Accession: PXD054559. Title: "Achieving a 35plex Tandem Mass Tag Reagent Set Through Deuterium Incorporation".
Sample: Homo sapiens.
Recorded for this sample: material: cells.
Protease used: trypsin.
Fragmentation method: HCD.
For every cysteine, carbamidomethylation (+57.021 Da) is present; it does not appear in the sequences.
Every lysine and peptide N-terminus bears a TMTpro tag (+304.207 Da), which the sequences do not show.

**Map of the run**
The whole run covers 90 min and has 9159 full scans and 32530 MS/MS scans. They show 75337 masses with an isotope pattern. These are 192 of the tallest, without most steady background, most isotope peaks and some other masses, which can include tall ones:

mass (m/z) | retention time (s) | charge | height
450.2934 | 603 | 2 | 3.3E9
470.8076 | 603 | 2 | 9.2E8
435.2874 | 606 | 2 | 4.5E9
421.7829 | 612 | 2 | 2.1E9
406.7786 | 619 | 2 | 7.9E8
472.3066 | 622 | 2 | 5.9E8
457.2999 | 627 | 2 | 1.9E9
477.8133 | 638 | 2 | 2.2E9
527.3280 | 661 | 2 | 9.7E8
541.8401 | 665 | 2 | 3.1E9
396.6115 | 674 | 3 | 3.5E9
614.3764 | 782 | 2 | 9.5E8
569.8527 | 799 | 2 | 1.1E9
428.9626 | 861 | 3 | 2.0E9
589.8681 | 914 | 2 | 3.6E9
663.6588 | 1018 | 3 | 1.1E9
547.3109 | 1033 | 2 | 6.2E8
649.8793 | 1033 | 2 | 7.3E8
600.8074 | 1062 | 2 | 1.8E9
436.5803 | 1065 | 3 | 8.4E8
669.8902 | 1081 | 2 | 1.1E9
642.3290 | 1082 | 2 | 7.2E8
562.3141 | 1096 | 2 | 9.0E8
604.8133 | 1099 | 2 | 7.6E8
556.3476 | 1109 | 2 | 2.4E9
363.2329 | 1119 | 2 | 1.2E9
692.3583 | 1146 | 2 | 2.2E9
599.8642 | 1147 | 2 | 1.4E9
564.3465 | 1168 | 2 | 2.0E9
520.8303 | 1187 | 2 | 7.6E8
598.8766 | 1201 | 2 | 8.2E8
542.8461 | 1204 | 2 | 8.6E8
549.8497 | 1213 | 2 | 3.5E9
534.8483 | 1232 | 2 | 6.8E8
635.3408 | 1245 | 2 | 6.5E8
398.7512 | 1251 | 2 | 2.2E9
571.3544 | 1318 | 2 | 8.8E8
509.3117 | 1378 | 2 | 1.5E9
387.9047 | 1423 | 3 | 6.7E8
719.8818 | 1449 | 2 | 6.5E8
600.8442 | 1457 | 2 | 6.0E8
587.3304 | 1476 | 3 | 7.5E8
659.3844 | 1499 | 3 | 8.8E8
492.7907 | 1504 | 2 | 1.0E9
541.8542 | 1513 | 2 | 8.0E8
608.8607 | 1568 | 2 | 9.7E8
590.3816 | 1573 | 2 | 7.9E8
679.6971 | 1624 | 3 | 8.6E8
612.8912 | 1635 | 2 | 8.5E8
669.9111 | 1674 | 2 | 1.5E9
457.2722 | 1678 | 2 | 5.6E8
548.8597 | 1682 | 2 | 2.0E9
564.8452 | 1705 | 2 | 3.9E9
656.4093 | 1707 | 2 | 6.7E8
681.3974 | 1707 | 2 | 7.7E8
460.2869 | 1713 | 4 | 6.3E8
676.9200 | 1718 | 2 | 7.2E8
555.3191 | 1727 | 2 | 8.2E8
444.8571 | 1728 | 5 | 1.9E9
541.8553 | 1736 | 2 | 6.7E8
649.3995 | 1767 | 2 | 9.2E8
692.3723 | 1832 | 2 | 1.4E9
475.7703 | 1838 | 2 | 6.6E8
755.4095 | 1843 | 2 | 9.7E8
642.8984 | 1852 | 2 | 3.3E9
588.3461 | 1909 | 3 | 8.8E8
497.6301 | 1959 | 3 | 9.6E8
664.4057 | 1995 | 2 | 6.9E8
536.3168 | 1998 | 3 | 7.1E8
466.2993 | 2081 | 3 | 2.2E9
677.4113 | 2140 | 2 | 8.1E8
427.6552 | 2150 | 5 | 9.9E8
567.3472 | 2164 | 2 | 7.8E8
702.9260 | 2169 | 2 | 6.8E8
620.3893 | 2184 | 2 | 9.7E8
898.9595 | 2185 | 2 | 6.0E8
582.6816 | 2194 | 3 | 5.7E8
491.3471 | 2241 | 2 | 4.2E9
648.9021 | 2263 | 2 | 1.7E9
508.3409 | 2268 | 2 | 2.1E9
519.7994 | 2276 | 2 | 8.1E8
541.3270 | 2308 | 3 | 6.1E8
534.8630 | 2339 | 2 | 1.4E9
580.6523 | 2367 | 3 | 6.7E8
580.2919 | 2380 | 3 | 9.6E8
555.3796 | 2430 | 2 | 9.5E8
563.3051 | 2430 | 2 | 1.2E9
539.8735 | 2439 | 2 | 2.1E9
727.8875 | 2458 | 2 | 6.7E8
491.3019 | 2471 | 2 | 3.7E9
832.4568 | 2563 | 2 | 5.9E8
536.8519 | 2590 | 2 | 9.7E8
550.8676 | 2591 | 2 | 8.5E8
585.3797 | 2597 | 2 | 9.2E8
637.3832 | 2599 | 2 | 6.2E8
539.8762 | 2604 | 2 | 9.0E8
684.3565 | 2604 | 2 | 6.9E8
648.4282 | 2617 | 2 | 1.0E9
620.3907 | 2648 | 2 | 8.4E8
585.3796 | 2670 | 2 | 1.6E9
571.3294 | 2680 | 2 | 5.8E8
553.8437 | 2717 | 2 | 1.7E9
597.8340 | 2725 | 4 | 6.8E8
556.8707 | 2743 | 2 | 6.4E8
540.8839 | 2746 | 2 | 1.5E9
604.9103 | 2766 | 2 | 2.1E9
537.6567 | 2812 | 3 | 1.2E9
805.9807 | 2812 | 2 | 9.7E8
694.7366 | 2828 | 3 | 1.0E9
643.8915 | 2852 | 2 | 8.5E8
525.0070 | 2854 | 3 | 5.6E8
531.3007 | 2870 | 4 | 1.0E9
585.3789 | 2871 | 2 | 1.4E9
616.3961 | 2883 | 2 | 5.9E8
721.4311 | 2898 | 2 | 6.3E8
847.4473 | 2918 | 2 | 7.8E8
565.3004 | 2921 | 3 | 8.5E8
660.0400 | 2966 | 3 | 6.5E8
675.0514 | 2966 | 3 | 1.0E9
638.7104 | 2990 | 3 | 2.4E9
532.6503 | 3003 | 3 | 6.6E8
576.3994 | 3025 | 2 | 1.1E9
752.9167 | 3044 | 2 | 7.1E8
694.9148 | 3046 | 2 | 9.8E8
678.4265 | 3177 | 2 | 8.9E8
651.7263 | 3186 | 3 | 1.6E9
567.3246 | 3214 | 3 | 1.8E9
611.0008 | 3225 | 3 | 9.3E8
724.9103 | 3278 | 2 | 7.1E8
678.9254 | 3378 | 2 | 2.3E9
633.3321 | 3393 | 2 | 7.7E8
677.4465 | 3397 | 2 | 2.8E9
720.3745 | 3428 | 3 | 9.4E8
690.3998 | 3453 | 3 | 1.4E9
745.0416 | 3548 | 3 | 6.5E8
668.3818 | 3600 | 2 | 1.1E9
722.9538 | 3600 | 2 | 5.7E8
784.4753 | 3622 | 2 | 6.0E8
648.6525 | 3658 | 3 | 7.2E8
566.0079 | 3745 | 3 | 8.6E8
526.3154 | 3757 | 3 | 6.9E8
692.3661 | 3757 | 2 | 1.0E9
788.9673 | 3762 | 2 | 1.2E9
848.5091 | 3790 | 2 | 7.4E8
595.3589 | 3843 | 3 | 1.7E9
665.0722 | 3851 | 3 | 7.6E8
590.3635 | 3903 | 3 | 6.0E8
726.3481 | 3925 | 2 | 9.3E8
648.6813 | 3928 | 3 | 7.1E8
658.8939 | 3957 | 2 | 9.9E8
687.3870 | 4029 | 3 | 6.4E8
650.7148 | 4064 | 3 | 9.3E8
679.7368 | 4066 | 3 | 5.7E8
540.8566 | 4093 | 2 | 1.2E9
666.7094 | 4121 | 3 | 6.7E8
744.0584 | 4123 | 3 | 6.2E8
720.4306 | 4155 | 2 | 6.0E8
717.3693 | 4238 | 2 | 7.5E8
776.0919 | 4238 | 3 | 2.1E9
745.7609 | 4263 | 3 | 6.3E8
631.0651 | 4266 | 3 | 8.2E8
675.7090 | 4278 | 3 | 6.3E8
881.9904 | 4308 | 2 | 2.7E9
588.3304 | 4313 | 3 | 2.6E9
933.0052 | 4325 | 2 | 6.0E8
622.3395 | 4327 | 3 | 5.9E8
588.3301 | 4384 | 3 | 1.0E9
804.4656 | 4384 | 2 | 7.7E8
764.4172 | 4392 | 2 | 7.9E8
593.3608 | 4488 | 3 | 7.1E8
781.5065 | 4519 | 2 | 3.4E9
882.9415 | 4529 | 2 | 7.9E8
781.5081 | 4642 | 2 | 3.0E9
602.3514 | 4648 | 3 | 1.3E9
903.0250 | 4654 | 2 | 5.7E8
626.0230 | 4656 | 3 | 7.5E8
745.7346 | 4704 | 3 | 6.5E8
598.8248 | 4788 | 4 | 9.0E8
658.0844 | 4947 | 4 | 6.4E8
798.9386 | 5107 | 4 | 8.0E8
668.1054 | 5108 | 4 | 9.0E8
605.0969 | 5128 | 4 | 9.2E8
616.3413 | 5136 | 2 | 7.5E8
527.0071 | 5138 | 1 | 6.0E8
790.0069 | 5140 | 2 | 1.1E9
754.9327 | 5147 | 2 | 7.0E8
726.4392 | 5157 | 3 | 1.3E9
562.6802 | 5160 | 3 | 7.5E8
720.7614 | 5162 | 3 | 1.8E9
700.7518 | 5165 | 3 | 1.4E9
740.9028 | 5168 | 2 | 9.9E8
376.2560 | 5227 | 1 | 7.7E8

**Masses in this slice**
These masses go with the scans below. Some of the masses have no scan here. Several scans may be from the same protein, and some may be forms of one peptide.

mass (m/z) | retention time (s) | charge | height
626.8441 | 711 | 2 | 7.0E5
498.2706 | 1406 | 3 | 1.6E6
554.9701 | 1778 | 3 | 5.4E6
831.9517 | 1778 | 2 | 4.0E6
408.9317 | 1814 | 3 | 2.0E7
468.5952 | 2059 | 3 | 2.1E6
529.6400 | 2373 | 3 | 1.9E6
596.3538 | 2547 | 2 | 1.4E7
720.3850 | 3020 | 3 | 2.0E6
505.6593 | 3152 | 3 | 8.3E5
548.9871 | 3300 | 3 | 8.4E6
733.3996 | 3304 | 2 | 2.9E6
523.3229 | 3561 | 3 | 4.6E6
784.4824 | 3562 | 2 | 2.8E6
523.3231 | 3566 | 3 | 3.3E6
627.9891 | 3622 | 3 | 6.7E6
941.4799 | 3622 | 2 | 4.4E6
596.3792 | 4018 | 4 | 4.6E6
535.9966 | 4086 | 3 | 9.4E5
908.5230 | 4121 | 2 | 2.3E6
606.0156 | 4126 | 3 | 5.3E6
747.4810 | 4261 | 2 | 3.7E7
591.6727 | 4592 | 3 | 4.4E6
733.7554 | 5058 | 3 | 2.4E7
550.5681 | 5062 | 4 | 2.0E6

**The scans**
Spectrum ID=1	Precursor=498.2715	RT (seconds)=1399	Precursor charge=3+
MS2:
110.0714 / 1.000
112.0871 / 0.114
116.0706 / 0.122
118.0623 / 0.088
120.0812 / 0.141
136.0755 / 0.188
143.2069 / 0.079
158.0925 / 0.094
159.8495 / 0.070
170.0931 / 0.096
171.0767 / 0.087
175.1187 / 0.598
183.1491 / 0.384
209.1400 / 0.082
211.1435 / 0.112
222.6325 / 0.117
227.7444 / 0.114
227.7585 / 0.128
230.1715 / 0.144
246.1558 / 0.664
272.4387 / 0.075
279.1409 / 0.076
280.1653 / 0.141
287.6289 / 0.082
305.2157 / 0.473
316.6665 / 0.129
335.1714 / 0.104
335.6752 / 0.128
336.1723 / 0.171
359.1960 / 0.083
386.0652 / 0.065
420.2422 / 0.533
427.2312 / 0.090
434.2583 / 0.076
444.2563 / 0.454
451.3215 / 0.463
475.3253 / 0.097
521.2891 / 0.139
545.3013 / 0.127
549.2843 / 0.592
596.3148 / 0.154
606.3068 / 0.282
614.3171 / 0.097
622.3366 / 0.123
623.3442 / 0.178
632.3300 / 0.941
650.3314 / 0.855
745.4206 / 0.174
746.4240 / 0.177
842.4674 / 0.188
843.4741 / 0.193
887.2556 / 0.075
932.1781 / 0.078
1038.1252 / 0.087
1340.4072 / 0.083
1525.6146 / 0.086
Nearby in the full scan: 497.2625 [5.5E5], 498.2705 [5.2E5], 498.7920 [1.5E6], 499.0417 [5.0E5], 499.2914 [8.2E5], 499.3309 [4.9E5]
Matched peaks: 175.1187: y(1); 246.1558: y(2); 444.2563: y(4); 222.6325: y(4)^2+; 545.3013: y(5); 632.3300: y(6); 316.6665: y(6)^2+; 745.4206: y(7); 842.4674: y(8); 420.2422: b(1); 549.2843: b(2); 650.3314: b(3); 158.0925: y(1)-NH3; 427.2312: y(4)-NH3; 614.3171: y(6)-H2O; 521.2891: a(2); 622.3366: a(3); 183.1491: int PL-CO; 211.1435: int PL; 112.0871: imm. R-NH3; 305.2157: whole tag; 623.3442: a(3) iso1; 746.4240: y(7) iso1; 843.4741: y(8) iso1
Hits:
1. DETPLSTPTAR as its M+1 isotope (confidence 99%)
Source protein: Dachshund homolog 1 (DACH1, Q9UI36)

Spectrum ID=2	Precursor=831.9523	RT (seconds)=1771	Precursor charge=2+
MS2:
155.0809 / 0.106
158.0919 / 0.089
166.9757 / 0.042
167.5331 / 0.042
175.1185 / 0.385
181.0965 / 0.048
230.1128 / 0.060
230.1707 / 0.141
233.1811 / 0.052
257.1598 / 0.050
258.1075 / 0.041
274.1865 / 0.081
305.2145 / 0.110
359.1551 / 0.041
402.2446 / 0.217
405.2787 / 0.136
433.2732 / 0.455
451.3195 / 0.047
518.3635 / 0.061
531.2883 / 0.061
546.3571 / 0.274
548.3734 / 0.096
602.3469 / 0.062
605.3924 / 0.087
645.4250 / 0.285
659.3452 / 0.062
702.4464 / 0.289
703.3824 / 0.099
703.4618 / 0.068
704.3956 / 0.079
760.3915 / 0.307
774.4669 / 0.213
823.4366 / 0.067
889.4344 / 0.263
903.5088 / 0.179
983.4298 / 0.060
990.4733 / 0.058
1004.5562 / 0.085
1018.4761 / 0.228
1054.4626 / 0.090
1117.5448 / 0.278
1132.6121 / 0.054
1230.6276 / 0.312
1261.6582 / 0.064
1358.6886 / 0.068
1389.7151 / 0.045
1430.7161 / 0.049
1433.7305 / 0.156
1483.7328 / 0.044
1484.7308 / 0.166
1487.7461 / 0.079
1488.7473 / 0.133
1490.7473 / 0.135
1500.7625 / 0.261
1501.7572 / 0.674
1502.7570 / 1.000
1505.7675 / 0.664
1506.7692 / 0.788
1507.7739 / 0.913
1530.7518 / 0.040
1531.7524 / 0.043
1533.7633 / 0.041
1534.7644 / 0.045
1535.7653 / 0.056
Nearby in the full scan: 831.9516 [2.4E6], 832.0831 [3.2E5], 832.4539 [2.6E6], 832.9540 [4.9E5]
Matched peaks: 175.1185: y(1); 274.1865: y(2); 402.2446: y(3); 531.2883: y(4); 659.3452: y(5); 760.3915: y(6); 889.4344: y(7); 1018.4761: y(8); 1117.5448: y(9); 1230.6276: y(10); 433.2732: b(1); 546.3571: b(2); 645.4250: b(3); 774.4669: b(4); 903.5088: b(5); 1004.5562: b(6); 1132.6121: b(7); 1261.6582: b(8); 1389.7151: b(9); 158.0919: y(1)-NH3; 257.1598: y(2)-NH3; 405.2787: a(1); 518.3635: a(2); 823.4366: prec-NH3^2+; 359.1551: int ETQ; 305.2145: whole tag
Hits:
1. QLVEETQEQVR (confidence 99%)
Source protein: HAUS augmin-like complex subunit 5 (HAUS5, O94927)

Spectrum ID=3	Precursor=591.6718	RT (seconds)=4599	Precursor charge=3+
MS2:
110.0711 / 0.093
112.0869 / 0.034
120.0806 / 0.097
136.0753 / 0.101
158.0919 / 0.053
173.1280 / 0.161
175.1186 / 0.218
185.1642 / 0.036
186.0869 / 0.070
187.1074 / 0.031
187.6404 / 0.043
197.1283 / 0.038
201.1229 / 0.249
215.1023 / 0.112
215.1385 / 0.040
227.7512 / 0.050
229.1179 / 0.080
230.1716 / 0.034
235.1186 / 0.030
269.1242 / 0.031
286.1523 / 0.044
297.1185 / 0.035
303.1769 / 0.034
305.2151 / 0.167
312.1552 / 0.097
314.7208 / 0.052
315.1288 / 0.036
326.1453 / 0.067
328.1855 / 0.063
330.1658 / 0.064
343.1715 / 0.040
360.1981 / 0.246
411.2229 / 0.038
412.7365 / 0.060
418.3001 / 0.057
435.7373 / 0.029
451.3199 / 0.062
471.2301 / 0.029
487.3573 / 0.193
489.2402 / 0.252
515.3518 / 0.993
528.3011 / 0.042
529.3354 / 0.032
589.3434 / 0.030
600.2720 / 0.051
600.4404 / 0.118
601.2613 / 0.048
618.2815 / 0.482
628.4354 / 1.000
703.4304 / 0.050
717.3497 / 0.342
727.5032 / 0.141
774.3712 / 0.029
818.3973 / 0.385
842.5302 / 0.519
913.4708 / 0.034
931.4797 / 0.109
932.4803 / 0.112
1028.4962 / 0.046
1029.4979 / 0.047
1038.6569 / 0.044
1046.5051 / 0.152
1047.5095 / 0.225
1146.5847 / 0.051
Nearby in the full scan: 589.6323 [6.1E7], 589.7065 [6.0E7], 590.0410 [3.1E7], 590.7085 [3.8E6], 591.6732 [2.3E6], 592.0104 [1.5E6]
Matched peaks: 175.1186: y(1); 303.1769: y(2); 360.1981: y(3); 489.2402: y(4); 618.2815: y(5); 717.3497: y(6); 818.3973: y(7); 931.4797: y(8); 1046.5051: y(9); 515.3518: b(2); 628.4354: b(3); 727.5032: b(4); 842.5302: b(5); 158.0919: y(1)-NH3; 286.1523: y(2)-NH3; 343.1715: y(3)-NH3; 471.2301: y(4)-H2O; 600.2720: y(5)-H2O; 601.2613: y(5)-NH3; 913.4708: y(8)-H2O; 1028.4962: y(9)-H2O; 1038.6569: b(7)-H2O; 487.3573: a(2); 600.4404: a(3); 173.1280: int TV-CO; 186.0869: int GQ; 187.1074: int VD-CO; 197.1283: int LT-H2O; 201.1229: int TV; 215.1023: int VD; 215.1385: int LT; 229.1179: int DL; 297.1185: int EGQ-H2O; 312.1552: int DLT-H2O; 315.1288: int EGQ; 328.1855: int LVD; 330.1658: int DLT; 112.0869: imm. R-NH3; 305.2151: whole tag; 932.4803: y(8) iso1; 1029.4979: y(9)-H2O iso1
Hits:
1. PLLVDLTVEEGQR (confidence 99%)
Source protein: Misshapen-like kinase 1 (MINK1, Q8N4C8) (or a close relative)

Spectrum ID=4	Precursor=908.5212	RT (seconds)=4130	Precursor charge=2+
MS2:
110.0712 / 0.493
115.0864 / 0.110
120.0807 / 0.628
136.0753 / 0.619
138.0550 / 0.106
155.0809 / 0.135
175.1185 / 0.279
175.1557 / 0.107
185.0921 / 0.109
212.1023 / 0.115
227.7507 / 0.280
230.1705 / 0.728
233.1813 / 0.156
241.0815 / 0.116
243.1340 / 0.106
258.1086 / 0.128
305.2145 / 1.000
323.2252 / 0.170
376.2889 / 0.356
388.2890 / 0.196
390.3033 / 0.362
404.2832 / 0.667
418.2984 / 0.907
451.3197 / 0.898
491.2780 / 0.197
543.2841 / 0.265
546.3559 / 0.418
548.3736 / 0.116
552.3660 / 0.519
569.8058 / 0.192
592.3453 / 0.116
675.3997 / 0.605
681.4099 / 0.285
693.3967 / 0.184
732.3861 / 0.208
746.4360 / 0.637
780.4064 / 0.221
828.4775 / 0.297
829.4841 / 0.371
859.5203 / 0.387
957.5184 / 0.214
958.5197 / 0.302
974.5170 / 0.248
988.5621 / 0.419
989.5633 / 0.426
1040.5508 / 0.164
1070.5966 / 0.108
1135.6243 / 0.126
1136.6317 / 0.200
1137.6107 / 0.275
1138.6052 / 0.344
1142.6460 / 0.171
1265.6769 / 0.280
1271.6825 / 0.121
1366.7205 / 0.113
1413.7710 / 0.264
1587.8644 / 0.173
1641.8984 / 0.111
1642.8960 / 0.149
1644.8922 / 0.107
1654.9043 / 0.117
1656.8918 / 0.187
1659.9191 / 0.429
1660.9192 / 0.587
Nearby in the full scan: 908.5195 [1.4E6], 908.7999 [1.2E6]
Matched peaks: 451.3197: y(1); 552.3660: y(2); 681.4099: y(3); 828.4775: y(4); 957.5184: y(5); 1070.5966: y(6); 418.2984: b(1); 546.3559: b(2); 675.3997: b(3); 746.4360: b(4); 859.5203: b(5); 988.5621: b(6); 1135.6243: b(7); 390.3033: a(1); 120.0807: imm. F; 305.2145: whole tag; 989.5633: b(6) iso1
Hits:
1. LQEALEFETK (confidence 99%)
Source protein: Dachshund homolog 1 (DACH1, Q9UI36)
Likely also present: GEPSGIEPSGLEEPPGPFVPEAAR [z=3] - 175.1185: y(1); 491.2780: b(2); 543.2841: y(5); 732.3861: b(5); 1040.5508: y(10); 1137.6107: y(11)

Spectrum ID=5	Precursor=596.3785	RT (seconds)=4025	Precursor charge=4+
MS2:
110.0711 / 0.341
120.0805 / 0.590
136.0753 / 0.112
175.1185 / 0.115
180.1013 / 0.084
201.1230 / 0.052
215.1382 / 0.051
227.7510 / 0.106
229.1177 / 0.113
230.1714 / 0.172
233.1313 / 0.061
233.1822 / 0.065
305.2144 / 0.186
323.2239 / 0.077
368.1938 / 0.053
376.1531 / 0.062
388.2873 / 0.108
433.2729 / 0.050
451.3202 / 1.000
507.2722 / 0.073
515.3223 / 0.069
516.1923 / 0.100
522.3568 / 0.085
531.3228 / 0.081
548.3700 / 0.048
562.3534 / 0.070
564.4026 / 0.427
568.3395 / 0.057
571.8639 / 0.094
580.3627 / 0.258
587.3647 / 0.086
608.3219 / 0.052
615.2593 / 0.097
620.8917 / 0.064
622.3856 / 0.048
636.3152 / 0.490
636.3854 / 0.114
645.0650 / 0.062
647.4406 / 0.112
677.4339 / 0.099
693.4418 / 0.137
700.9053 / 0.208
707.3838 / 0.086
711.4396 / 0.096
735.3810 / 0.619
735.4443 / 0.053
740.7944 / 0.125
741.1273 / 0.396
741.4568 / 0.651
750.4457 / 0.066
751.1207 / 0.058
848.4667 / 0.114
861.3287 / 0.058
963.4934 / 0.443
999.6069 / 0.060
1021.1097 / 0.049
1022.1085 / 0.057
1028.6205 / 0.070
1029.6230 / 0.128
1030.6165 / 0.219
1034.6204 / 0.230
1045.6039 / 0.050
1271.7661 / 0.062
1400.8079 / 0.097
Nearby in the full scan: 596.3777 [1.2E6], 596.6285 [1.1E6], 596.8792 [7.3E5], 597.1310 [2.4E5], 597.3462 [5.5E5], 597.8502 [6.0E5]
Matched peaks: 451.3202: y(1); 620.8917: y(5)^2+; 677.4339: y(6)^2+; 515.3223: b(7)^2+; 571.8639: b(8)^2+; 1271.7661: b(9); 636.3854: b(9)^2+; 1400.8079: b(10); 700.9053: b(10)^2+; 750.4457: b(11)^2+; 531.3228: b(2)-NH3; 741.4568: b(4)-NH3; 305.2144: whole tag
Hits:
1. SRPIASILEEVKK (confidence 99%)
Source protein: Mitochondrial tRNA methylthiotransferase CDK5RAP1 (CDK5RAP1, Q96SZ6)

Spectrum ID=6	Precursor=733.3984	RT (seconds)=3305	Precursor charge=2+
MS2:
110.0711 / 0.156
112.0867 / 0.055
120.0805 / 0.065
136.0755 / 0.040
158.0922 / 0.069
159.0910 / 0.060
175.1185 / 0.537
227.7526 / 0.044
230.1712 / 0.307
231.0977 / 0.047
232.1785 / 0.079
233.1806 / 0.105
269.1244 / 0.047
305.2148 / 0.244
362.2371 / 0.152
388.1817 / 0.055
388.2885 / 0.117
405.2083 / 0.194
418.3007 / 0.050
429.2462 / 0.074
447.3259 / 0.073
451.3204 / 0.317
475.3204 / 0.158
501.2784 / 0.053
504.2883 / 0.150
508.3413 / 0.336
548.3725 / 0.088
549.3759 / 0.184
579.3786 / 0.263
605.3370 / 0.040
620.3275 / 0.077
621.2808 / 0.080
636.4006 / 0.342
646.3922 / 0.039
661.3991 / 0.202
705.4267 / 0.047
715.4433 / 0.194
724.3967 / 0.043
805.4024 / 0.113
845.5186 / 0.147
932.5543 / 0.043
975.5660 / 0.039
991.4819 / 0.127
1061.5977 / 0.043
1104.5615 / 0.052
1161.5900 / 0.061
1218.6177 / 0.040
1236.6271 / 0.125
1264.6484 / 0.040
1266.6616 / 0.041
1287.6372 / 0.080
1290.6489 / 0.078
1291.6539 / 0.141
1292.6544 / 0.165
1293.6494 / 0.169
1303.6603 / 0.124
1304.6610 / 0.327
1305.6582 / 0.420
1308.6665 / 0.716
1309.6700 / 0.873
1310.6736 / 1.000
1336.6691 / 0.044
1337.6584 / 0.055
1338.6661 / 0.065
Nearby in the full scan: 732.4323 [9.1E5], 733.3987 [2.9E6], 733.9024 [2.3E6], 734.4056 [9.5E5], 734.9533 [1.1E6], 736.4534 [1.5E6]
Matched peaks: 175.1185: y(1); 405.2083: y(3); 621.2808: y(5); 805.4024: y(7); 991.4819: y(8); 1104.5615: y(9); 362.2371: b(1); 475.3204: b(2); 661.3991: b(3); 845.5186: b(5); 932.5543: b(6); 1061.5977: b(7); 158.0922: y(1)-NH3; 388.1817: y(3)-NH3; 447.3259: a(2); 724.3967: prec-H2O^2+; 112.0867: imm. R-NH3; 159.0910: imm. W; 305.2148: whole tag
Hits:
1. GLWAISETER (confidence 99%)
Source protein: E3 ubiquitin-protein ligase SHPRH (SHPRH, Q149N8)

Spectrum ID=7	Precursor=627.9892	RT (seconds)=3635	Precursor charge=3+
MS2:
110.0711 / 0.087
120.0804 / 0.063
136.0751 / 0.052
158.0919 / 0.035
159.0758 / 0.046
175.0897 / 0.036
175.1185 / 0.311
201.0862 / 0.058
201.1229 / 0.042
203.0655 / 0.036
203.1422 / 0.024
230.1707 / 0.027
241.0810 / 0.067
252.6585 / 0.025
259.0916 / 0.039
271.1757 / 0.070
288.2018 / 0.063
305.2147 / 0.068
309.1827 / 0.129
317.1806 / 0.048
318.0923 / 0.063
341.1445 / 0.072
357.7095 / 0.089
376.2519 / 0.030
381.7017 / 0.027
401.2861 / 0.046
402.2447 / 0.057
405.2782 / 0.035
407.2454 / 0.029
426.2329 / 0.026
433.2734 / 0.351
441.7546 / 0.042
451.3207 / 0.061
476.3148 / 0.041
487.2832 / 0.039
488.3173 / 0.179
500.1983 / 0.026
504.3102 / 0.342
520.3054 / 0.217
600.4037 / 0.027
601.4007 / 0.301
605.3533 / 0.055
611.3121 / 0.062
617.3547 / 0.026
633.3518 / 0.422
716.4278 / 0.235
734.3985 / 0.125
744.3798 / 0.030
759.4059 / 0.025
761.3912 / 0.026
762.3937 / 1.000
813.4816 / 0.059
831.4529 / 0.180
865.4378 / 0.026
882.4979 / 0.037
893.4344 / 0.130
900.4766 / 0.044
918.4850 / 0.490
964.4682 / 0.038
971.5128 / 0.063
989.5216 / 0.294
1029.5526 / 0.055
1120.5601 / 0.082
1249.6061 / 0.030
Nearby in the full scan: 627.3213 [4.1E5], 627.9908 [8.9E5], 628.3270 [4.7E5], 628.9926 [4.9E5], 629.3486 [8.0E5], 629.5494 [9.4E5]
Matched peaks: 175.1185: y(1); 288.2018: y(2); 401.2861: y(3); 488.3173: y(4); 601.4007: y(5); 716.4278: y(6); 831.4529: y(7); 918.4850: y(8); 989.5216: y(9); 1120.5601: y(10); 1249.6061: y(11); 433.2734: b(1); 504.3102: b(2); 633.3518: b(3); 762.3937: b(4); 893.4344: b(5); 964.4682: b(6); 158.0919: y(1)-NH3; 271.1757: y(2)-NH3; 900.4766: y(8)-H2O; 971.5128: y(9)-H2O; 487.2832: b(2)-NH3; 744.3798: b(4)-H2O; 405.2782: a(1); 476.3148: a(2); 605.3533: a(3); 734.3985: a(4); 865.4378: a(5); 159.0758: int AS; 201.0862: int AE; 201.1229: int LS; 203.0655: int SD; 241.0810: int EE-H2O; 259.0916: int EE; 318.0923: int SDD; 305.2147: whole tag
Hits:
1. QAEEMASDDLSLIR (confidence 99%)
Source protein: Baculoviral IAP repeat-containing protein 2 (BIRC2, Q13490)

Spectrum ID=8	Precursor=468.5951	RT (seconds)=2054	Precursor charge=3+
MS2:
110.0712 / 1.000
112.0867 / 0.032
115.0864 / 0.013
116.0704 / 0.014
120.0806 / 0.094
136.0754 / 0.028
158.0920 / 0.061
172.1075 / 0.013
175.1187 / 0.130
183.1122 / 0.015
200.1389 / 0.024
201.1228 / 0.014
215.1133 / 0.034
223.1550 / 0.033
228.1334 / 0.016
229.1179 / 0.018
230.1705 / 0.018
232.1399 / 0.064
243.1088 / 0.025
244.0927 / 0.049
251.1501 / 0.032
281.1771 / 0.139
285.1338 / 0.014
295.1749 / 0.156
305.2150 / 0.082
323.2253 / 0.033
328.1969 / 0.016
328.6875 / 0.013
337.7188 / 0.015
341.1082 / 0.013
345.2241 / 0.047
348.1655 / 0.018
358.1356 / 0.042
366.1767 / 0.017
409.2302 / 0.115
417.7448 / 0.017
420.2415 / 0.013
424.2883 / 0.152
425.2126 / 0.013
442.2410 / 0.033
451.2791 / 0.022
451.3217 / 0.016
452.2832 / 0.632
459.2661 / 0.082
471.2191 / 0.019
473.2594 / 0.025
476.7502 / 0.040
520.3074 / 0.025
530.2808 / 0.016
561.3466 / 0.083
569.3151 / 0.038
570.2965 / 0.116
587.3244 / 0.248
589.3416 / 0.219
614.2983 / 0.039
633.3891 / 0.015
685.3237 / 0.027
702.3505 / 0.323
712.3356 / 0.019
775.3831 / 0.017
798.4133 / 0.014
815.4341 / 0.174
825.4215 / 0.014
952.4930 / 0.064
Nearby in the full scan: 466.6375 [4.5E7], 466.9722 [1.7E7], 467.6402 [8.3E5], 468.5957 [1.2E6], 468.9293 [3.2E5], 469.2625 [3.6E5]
Matched peaks: 175.1187: y(1); 232.1399: y(2); 345.2241: y(3); 459.2661: y(4); 587.3244: y(5); 702.3505: y(6); 815.4341: y(7); 952.4930: y(8); 476.7502: y(8)^2+; 452.2832: b(1); 589.3416: b(2); 295.1749: b(2)^2+; 409.2302: b(4)^2+; 473.2594: b(5)^2+; 530.2808: b(6)^2+; 158.0920: y(1)-NH3; 215.1133: y(2)-NH3; 328.1969: y(3)-NH3; 442.2410: y(4)-NH3; 570.2965: y(5)-NH3; 685.3237: y(6)-NH3; 798.4133: y(7)-NH3; 424.2883: a(1); 561.3466: a(2); 200.1389: int NI-CO; 201.1228: int LD-CO; 223.1550: int HL-CO; 228.1334: int NI; 229.1179: int LD; 243.1088: int QN; 244.0927: int DQ; 251.1501: int HL; 358.1356: int DQN; 366.1767: int HLD; 471.2191: int LDQN; 110.0712: imm. H; 112.0867: imm. R-NH3; 120.0806: imm. F; 305.2150: whole tag
Hits:
1. FHLDQNIGR (confidence 99%)
Source protein: Protein WWC2 (WWC2, Q6AWC2)

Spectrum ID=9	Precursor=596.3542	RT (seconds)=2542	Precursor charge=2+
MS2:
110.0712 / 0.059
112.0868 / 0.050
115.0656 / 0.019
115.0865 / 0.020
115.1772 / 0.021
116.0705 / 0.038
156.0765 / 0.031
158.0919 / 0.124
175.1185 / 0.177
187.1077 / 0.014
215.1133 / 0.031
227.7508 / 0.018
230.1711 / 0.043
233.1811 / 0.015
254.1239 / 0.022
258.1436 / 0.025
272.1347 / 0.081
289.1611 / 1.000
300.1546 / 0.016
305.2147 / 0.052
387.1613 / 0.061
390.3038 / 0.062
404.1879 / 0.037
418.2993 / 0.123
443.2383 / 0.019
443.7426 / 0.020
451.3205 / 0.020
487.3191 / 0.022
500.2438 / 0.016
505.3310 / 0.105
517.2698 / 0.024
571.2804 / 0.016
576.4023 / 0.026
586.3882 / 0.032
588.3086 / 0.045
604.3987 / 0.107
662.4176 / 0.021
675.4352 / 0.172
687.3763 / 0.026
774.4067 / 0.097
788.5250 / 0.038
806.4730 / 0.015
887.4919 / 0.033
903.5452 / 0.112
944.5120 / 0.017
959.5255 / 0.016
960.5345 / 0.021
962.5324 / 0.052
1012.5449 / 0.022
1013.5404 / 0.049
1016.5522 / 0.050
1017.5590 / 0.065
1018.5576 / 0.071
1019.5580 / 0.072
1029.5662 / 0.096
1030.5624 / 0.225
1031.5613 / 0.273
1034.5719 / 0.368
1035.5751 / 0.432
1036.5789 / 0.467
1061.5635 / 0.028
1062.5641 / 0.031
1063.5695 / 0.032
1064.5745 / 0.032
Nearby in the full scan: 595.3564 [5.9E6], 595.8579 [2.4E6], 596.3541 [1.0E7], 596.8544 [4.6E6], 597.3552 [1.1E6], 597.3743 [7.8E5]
Matched peaks: 175.1185: y(1); 289.1611: y(3); 404.1879: y(4); 517.2698: y(5); 588.3086: y(6); 687.3763: y(7); 774.4067: y(8); 418.2993: b(1); 505.3310: b(2); 604.3987: b(3); 675.4352: b(4); 788.5250: b(5); 903.5452: b(6); 158.0919: y(1)-NH3; 215.1133: y(2)-NH3; 272.1347: y(3)-NH3; 387.1613: y(4)-NH3; 500.2438: y(5)-NH3; 571.2804: y(6)-NH3; 487.3191: b(2)-H2O; 586.3882: b(3)-H2O; 390.3038: a(1); 576.4023: a(3); 187.1077: int SV; 258.1436: int SVA; 300.1546: int ALD; 112.0868: imm. R-NH3; 305.2147: whole tag
Hits:
1. LSVALDGGR (confidence 99%)
Source protein: Centrosomal protein of 135 kDa (CEP135, Q66GS9)

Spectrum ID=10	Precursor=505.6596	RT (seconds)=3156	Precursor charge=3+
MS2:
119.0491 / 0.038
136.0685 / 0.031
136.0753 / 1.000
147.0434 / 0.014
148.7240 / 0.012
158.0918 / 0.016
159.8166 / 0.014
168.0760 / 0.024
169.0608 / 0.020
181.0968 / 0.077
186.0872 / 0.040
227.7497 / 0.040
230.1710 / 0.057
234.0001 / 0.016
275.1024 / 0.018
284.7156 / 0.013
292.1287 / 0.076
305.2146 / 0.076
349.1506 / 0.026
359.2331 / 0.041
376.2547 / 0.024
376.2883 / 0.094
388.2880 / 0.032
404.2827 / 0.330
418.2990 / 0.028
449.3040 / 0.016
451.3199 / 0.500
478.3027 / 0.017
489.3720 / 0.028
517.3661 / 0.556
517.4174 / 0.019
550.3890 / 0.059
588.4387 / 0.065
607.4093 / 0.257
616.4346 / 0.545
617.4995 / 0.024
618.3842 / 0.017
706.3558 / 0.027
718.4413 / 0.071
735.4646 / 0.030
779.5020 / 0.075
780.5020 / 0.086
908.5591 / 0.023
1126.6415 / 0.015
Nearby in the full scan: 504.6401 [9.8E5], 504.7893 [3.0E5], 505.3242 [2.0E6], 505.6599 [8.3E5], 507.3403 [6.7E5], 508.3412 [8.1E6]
Matched peaks: 451.3199: y(1); 550.3890: y(2); 607.4093: y(3); 735.4646: y(4); 404.2827: b(1); 517.3661: b(2); 616.4346: b(3); 779.5020: b(4); 718.4413: y(4)-NH3; 376.2883: a(1); 489.3720: a(2); 588.4387: a(3); 158.0918: int QG-CO; 186.0872: int QG; 292.1287: int YQ; 349.1506: int YQG; 136.0753: imm. Y; 305.2146: whole tag; 780.5020: b(4) iso1
Hits:
1. VLVYQGVK as its M+1 isotope (confidence 99%)
Source protein: E3 ubiquitin-protein ligase SHPRH (SHPRH, Q149N8)

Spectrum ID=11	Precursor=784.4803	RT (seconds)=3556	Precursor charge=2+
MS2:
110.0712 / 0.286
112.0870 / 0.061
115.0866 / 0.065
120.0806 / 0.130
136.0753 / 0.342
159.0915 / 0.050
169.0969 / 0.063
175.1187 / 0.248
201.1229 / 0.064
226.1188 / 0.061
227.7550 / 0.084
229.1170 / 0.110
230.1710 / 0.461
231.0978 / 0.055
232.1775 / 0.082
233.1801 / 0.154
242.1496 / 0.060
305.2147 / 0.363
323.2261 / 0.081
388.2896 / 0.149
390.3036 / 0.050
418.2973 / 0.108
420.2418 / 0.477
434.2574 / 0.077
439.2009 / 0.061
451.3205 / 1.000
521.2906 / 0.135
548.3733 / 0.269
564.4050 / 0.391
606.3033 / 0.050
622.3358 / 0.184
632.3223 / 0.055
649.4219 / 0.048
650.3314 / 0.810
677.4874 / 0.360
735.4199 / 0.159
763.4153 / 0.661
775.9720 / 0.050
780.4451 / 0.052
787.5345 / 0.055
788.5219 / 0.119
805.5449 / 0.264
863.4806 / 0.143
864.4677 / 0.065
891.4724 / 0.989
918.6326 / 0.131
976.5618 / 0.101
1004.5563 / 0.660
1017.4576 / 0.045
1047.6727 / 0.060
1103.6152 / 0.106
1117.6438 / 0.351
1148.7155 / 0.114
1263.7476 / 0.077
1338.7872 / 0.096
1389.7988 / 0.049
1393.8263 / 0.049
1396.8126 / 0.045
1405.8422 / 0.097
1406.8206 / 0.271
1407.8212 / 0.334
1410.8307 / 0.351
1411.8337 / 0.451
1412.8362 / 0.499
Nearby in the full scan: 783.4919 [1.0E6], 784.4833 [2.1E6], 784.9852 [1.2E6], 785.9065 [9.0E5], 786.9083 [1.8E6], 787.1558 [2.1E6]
Matched peaks: 451.3205: y(1); 564.4050: y(2); 677.4874: y(3); 805.5449: y(4); 918.6326: y(5); 1047.6727: y(6); 1148.7155: y(7); 420.2418: b(1); 521.2906: b(2); 650.3314: b(3); 763.4153: b(4); 891.4724: b(5); 1004.5563: b(6); 1117.6438: b(7); 787.5345: y(4)-H2O; 788.5219: y(4)-NH3; 632.3223: b(3)-H2O; 622.3358: a(3); 735.4199: a(4); 863.4806: a(5); 976.5618: a(6); 775.9720: prec-NH3^2+; 231.0978: int TE; 242.1496: int IQ; 305.2147: whole tag
Hits:
1. DTEIQLLK (confidence 99%)
Source protein: Centrosomal protein of 135 kDa (CEP135, Q66GS9)

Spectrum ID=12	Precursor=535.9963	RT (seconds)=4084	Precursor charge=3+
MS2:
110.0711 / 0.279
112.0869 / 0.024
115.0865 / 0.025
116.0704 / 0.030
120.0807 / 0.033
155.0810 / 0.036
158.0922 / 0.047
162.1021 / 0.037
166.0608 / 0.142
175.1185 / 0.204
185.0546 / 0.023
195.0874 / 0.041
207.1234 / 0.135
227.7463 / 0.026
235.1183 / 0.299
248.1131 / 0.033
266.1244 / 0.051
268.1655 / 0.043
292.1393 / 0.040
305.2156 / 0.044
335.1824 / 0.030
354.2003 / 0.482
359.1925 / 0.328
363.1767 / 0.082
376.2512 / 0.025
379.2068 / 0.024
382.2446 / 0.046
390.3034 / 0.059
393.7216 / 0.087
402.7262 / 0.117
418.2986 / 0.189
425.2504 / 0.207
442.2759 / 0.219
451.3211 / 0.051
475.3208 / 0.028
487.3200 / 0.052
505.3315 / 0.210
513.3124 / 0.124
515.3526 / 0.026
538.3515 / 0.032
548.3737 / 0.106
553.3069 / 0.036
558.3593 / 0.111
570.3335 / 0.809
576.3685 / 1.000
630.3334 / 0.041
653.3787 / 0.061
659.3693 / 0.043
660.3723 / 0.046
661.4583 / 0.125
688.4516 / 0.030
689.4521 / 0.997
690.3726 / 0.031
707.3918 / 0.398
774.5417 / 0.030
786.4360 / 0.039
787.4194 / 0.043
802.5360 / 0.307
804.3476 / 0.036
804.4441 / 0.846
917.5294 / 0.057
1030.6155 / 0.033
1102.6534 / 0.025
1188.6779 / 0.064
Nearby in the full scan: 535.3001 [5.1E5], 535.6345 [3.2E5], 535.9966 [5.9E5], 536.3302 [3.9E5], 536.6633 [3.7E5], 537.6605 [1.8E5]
Matched peaks: 175.1185: y(1); 442.2759: y(4); 513.3124: y(5); 570.3335: y(6); 707.3918: y(7); 354.2003: y(7)^2+; 804.4441: y(8); 402.7262: y(8)^2+; 917.5294: y(9); 1030.6155: y(10); 1188.6779: y(12); 418.2986: b(1); 505.3315: b(2); 576.3685: b(3); 689.4521: b(4); 802.5360: b(5); 158.0922: y(1)-NH3; 425.2504: y(4)-NH3; 553.3069: y(6)-NH3; 690.3726: y(7)-NH3; 787.4194: y(8)-NH3; 487.3200: b(2)-H2O; 558.3593: b(3)-H2O; 390.3034: a(1); 548.3737: a(3); 661.4583: a(4); 774.5417: a(5); 155.0810: int PG; 195.0874: int HG; 207.1234: int PH-CO; 235.1183: int PH; 266.1244: int HGA; 268.1655: int PGL; 292.1393: int PHG; 363.1767: int PHGA; 110.0711: imm. H; 112.0869: imm. R-NH3; 305.2156: whole tag
Hits:
1. LSALLPHGAPGLR (confidence 99%)
Source protein: Beta/gamma crystallin domain-containing protein 2 (CRYBG2, Q8N1P7)

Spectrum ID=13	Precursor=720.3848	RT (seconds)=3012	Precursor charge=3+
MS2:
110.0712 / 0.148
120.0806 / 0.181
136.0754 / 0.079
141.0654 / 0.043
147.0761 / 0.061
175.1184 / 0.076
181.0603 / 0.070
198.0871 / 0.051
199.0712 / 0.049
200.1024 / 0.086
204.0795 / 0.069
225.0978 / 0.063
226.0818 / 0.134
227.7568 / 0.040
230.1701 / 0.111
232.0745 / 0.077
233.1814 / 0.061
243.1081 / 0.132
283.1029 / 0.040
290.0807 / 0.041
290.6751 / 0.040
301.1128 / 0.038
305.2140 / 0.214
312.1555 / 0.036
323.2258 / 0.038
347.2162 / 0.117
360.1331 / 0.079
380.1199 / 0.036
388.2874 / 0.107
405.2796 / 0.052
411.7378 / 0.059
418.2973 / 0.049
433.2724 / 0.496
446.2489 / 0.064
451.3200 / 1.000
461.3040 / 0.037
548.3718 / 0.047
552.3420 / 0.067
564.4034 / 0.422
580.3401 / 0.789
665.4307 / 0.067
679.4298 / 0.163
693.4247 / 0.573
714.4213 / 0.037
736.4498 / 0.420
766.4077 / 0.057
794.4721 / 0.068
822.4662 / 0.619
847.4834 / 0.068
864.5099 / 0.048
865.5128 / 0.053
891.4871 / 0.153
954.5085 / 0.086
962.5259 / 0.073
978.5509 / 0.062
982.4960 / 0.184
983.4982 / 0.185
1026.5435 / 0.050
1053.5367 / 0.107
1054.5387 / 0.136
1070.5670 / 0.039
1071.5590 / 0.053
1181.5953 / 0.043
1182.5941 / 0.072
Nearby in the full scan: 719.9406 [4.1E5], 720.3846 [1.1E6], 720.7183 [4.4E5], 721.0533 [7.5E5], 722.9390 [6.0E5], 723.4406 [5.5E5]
Matched peaks: 451.3200: y(1); 564.4034: y(2); 679.4298: y(3); 736.4498: y(4); 864.5099: y(5); 978.5509: y(6); 433.2724: b(1); 580.3401: b(2); 693.4247: b(3); 822.4662: b(4); 982.4960: b(5); 1053.5367: b(6); 1181.5953: b(7); 847.4834: y(5)-NH3; 405.2796: a(1); 552.3420: a(2); 665.4307: a(3); 794.4721: a(4); 954.5085: a(5); 200.1024: int AQ; 204.0795: int CA-CO; 232.0745: int CA; 243.1081: int QN; 290.0807: int EC; 301.1128: int QGD; 360.1331: int CAQ; 120.0806: imm. F; 305.2140: whole tag; 865.5128: y(5) iso1; 983.4982: b(5) iso1; 1054.5387: b(6) iso1
Hits:
1. QFLECAQNQGDIK (confidence 99%)
Source protein: Coiled-coil-helix-coiled-coil-helix domain-containing protein 2 (CHCHD2, Q9Y6H1) (or a close relative)

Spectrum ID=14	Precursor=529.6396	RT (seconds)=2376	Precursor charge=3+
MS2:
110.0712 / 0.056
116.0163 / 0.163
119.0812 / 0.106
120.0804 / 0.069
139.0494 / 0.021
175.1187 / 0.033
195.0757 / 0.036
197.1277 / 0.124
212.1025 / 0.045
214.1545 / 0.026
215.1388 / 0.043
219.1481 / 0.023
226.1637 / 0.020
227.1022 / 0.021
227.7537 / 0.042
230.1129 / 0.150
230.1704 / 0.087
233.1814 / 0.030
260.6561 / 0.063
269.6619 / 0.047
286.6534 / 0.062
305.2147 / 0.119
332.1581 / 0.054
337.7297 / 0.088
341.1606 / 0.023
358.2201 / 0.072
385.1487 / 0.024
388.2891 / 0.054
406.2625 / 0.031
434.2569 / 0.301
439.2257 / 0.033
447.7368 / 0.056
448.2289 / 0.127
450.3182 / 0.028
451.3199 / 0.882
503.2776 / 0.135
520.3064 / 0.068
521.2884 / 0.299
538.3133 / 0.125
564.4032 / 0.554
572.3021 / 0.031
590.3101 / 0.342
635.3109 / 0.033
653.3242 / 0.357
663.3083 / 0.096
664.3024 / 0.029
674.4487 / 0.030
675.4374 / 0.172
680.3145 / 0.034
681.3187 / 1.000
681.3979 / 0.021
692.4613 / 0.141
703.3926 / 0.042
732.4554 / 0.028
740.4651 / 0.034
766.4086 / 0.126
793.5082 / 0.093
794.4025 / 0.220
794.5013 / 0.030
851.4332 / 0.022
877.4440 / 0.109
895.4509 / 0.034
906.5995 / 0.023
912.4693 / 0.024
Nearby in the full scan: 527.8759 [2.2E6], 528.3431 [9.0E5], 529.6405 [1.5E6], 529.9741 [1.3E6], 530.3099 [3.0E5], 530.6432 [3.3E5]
Matched peaks: 451.3199: y(1); 226.1637: y(1)^2+; 564.4032: y(2); 692.4613: y(3); 793.5082: y(4); 906.5995: y(5); 434.2569: b(1); 521.2884: b(2); 681.3187: b(3); 794.4025: b(4); 895.4509: b(5); 674.4487: y(3)-H2O; 675.4374: y(3)-NH3; 503.2776: b(2)-H2O; 663.3083: b(3)-H2O; 877.4440: b(5)-H2O; 406.2625: a(1); 653.3242: a(3); 766.4086: a(4); 197.1277: int IT-H2O; 212.1025: int TQ-H2O; 215.1388: int IT; 230.1129: int TQ; 305.2147: whole tag
Hits:
1. ESCITQLK (confidence 99%)
Source protein: Golgin subfamily A member 4 (GOLGA4, Q13439)

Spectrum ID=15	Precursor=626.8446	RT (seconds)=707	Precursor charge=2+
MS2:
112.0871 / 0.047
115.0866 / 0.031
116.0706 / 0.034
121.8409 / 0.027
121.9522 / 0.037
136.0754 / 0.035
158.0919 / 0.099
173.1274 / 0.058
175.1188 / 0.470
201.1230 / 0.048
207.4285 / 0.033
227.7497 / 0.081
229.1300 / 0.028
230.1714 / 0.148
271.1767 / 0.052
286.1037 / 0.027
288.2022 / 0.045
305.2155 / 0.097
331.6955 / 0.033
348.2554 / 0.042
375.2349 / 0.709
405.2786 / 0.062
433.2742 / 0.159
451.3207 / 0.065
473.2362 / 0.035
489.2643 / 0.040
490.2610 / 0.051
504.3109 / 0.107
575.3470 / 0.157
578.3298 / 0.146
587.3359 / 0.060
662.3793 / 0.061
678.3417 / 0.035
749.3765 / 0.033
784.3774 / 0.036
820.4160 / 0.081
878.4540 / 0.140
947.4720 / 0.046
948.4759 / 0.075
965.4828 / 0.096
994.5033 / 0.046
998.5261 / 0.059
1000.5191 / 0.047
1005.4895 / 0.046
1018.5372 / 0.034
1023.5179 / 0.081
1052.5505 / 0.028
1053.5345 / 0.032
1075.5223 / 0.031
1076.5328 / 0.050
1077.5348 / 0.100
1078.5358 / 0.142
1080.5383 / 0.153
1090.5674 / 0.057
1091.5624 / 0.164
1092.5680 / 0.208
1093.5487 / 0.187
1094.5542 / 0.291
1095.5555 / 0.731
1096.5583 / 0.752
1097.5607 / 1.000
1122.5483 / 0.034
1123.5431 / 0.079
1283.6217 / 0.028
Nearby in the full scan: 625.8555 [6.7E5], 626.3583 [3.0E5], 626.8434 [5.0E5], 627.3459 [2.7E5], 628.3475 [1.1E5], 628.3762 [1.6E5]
Matched peaks: 175.1188: y(1); 288.2022: y(2); 375.2349: y(3); 490.2610: y(4); 678.3417: y(6); 749.3765: y(7); 820.4160: y(8); 433.2742: b(1); 504.3109: b(2); 575.3470: b(3); 662.3793: b(4); 878.4540: b(6); 965.4828: b(7); 158.0919: y(1)-NH3; 271.1767: y(2)-NH3; 473.2362: y(4)-NH3; 947.4720: b(7)-H2O; 405.2786: a(1); 112.0871: imm. R-NH3; 305.2155: whole tag
Hits:
1. QAASTDSLR (confidence 99%)
Source protein: Dachshund homolog 1 (DACH1, Q9UI36)

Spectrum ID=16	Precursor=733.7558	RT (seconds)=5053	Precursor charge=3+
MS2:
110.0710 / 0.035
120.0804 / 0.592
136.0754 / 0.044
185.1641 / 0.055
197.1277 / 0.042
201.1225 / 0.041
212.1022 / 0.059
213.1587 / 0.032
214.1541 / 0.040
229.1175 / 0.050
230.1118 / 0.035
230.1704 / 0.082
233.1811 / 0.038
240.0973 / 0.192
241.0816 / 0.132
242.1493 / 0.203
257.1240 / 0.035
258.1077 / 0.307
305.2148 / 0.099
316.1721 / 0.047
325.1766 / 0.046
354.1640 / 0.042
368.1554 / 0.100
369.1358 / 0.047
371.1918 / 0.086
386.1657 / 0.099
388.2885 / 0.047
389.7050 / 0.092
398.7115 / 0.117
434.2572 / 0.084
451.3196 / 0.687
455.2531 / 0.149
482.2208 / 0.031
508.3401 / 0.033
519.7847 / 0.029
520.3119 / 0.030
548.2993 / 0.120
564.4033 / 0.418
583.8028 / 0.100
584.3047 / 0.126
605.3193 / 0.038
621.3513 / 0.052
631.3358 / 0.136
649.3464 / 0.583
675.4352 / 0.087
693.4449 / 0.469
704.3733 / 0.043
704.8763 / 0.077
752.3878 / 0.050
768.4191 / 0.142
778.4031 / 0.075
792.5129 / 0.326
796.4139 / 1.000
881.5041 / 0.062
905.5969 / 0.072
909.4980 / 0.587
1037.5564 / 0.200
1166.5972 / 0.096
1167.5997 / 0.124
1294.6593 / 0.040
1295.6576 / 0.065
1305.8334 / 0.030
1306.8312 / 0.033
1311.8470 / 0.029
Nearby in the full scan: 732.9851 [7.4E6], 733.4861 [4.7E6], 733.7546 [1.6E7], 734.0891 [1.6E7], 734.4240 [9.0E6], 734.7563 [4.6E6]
Matched peaks: 451.3196: y(1); 564.4033: y(2); 693.4449: y(3); 792.5129: y(4); 905.5969: y(5); 434.2572: b(1); 548.2993: b(2); 649.3464: b(3); 796.4139: b(4); 909.4980: b(5); 1037.5564: b(6); 1166.5972: b(7); 1294.6593: b(8); 675.4352: y(3)-H2O; 631.3358: b(3)-H2O; 778.4031: b(4)-H2O; 621.3513: a(3); 768.4191: a(4); 881.5041: a(5); 185.1641: int LV-CO; 201.1225: int VE-CO; 213.1587: int LV; 214.1541: int LQ-CO; 229.1175: int VE; 230.1118: int QE-CO; 240.0973: int QE-H2O; 242.1493: int LQ; 258.1077: int QE; 368.1554: int QEQ-H2O; 371.1918: int LQE; 386.1657: int QEQ; 120.0804: imm. F; 305.2148: whole tag; 1167.5997: b(7) iso1
Hits:
1. ENTFLQEQLVELK (confidence 99%)
Source protein: Golgin subfamily A member 4 (GOLGA4, Q13439)

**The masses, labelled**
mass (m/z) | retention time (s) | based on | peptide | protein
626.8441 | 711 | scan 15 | QAASTDSLR | DACH1
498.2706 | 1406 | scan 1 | DETPLSTPTAR as its M+1 isotope | DACH1
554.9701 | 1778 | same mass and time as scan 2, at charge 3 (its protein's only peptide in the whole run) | QLVEETQEQVR | HAUS5 (rests on one peptide)
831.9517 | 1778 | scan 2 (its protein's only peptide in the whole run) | QLVEETQEQVR | HAUS5 (rests on one peptide)
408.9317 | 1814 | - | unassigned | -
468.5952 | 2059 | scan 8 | FHLDQNIGR | WWC2
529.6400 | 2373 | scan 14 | ESCITQLK | GOLGA4
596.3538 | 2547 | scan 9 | LSVALDGGR | CEP135
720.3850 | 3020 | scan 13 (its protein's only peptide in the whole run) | QFLECAQNQGDIK | CHCHD2 (or a close relative) (rests on one peptide)
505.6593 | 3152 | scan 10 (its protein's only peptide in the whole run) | VLVYQGVK as its M+1 isotope | SHPRH (rests on one peptide)
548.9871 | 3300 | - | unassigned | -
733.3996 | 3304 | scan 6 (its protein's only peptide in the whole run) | GLWAISETER | SHPRH (rests on one peptide)
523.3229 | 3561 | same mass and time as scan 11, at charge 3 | DTEIQLLK | CEP135
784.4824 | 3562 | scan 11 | DTEIQLLK | CEP135
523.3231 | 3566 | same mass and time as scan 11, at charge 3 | DTEIQLLK | CEP135
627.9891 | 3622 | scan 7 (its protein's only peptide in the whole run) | QAEEMASDDLSLIR | BIRC2 (rests on one peptide)
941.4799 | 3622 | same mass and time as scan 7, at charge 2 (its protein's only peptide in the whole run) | QAEEMASDDLSLIR | BIRC2 (rests on one peptide)
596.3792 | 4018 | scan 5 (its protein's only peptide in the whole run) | SRPIASILEEVKK | CDK5RAP1 (rests on one peptide)
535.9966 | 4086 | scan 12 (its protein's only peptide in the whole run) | LSALLPHGAPGLR | CRYBG2 (rests on one peptide)
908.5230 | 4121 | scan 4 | LQEALEFETK | DACH1
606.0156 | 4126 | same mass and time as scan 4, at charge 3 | LQEALEFETK | DACH1
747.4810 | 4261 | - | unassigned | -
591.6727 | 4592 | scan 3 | PLLVDLTVEEGQR | MINK1 (or a close relative)
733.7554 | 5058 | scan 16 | ENTFLQEQLVELK | GOLGA4
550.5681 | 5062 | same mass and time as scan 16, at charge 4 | ENTFLQEQLVELK | GOLGA4

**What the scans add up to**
- Scans 1, 4 and 15: 3 peptides of Dachshund homolog 1 (DACH1, Q9UI36). These scans cover residues 576-586, 692-701 and 712-720 of its 758 residues.
- Scans 6 and 10: 2 peptides of E3 ubiquitin-protein ligase SHPRH (SHPRH, Q149N8). These scans cover residues 745-752 and 1290-1299 of its 1683 residues.
- Scans 9 and 11: 2 peptides of Centrosomal protein of 135 kDa (CEP135, Q66GS9). These scans cover residues 244-252 and 1055-1062 of its 1140 residues.
- Scans 14 and 16: 2 peptides of Golgin subfamily A member 4 (GOLGA4, Q13439). These scans cover residues 1149-1161 and 1338-1345 of its 2230 residues.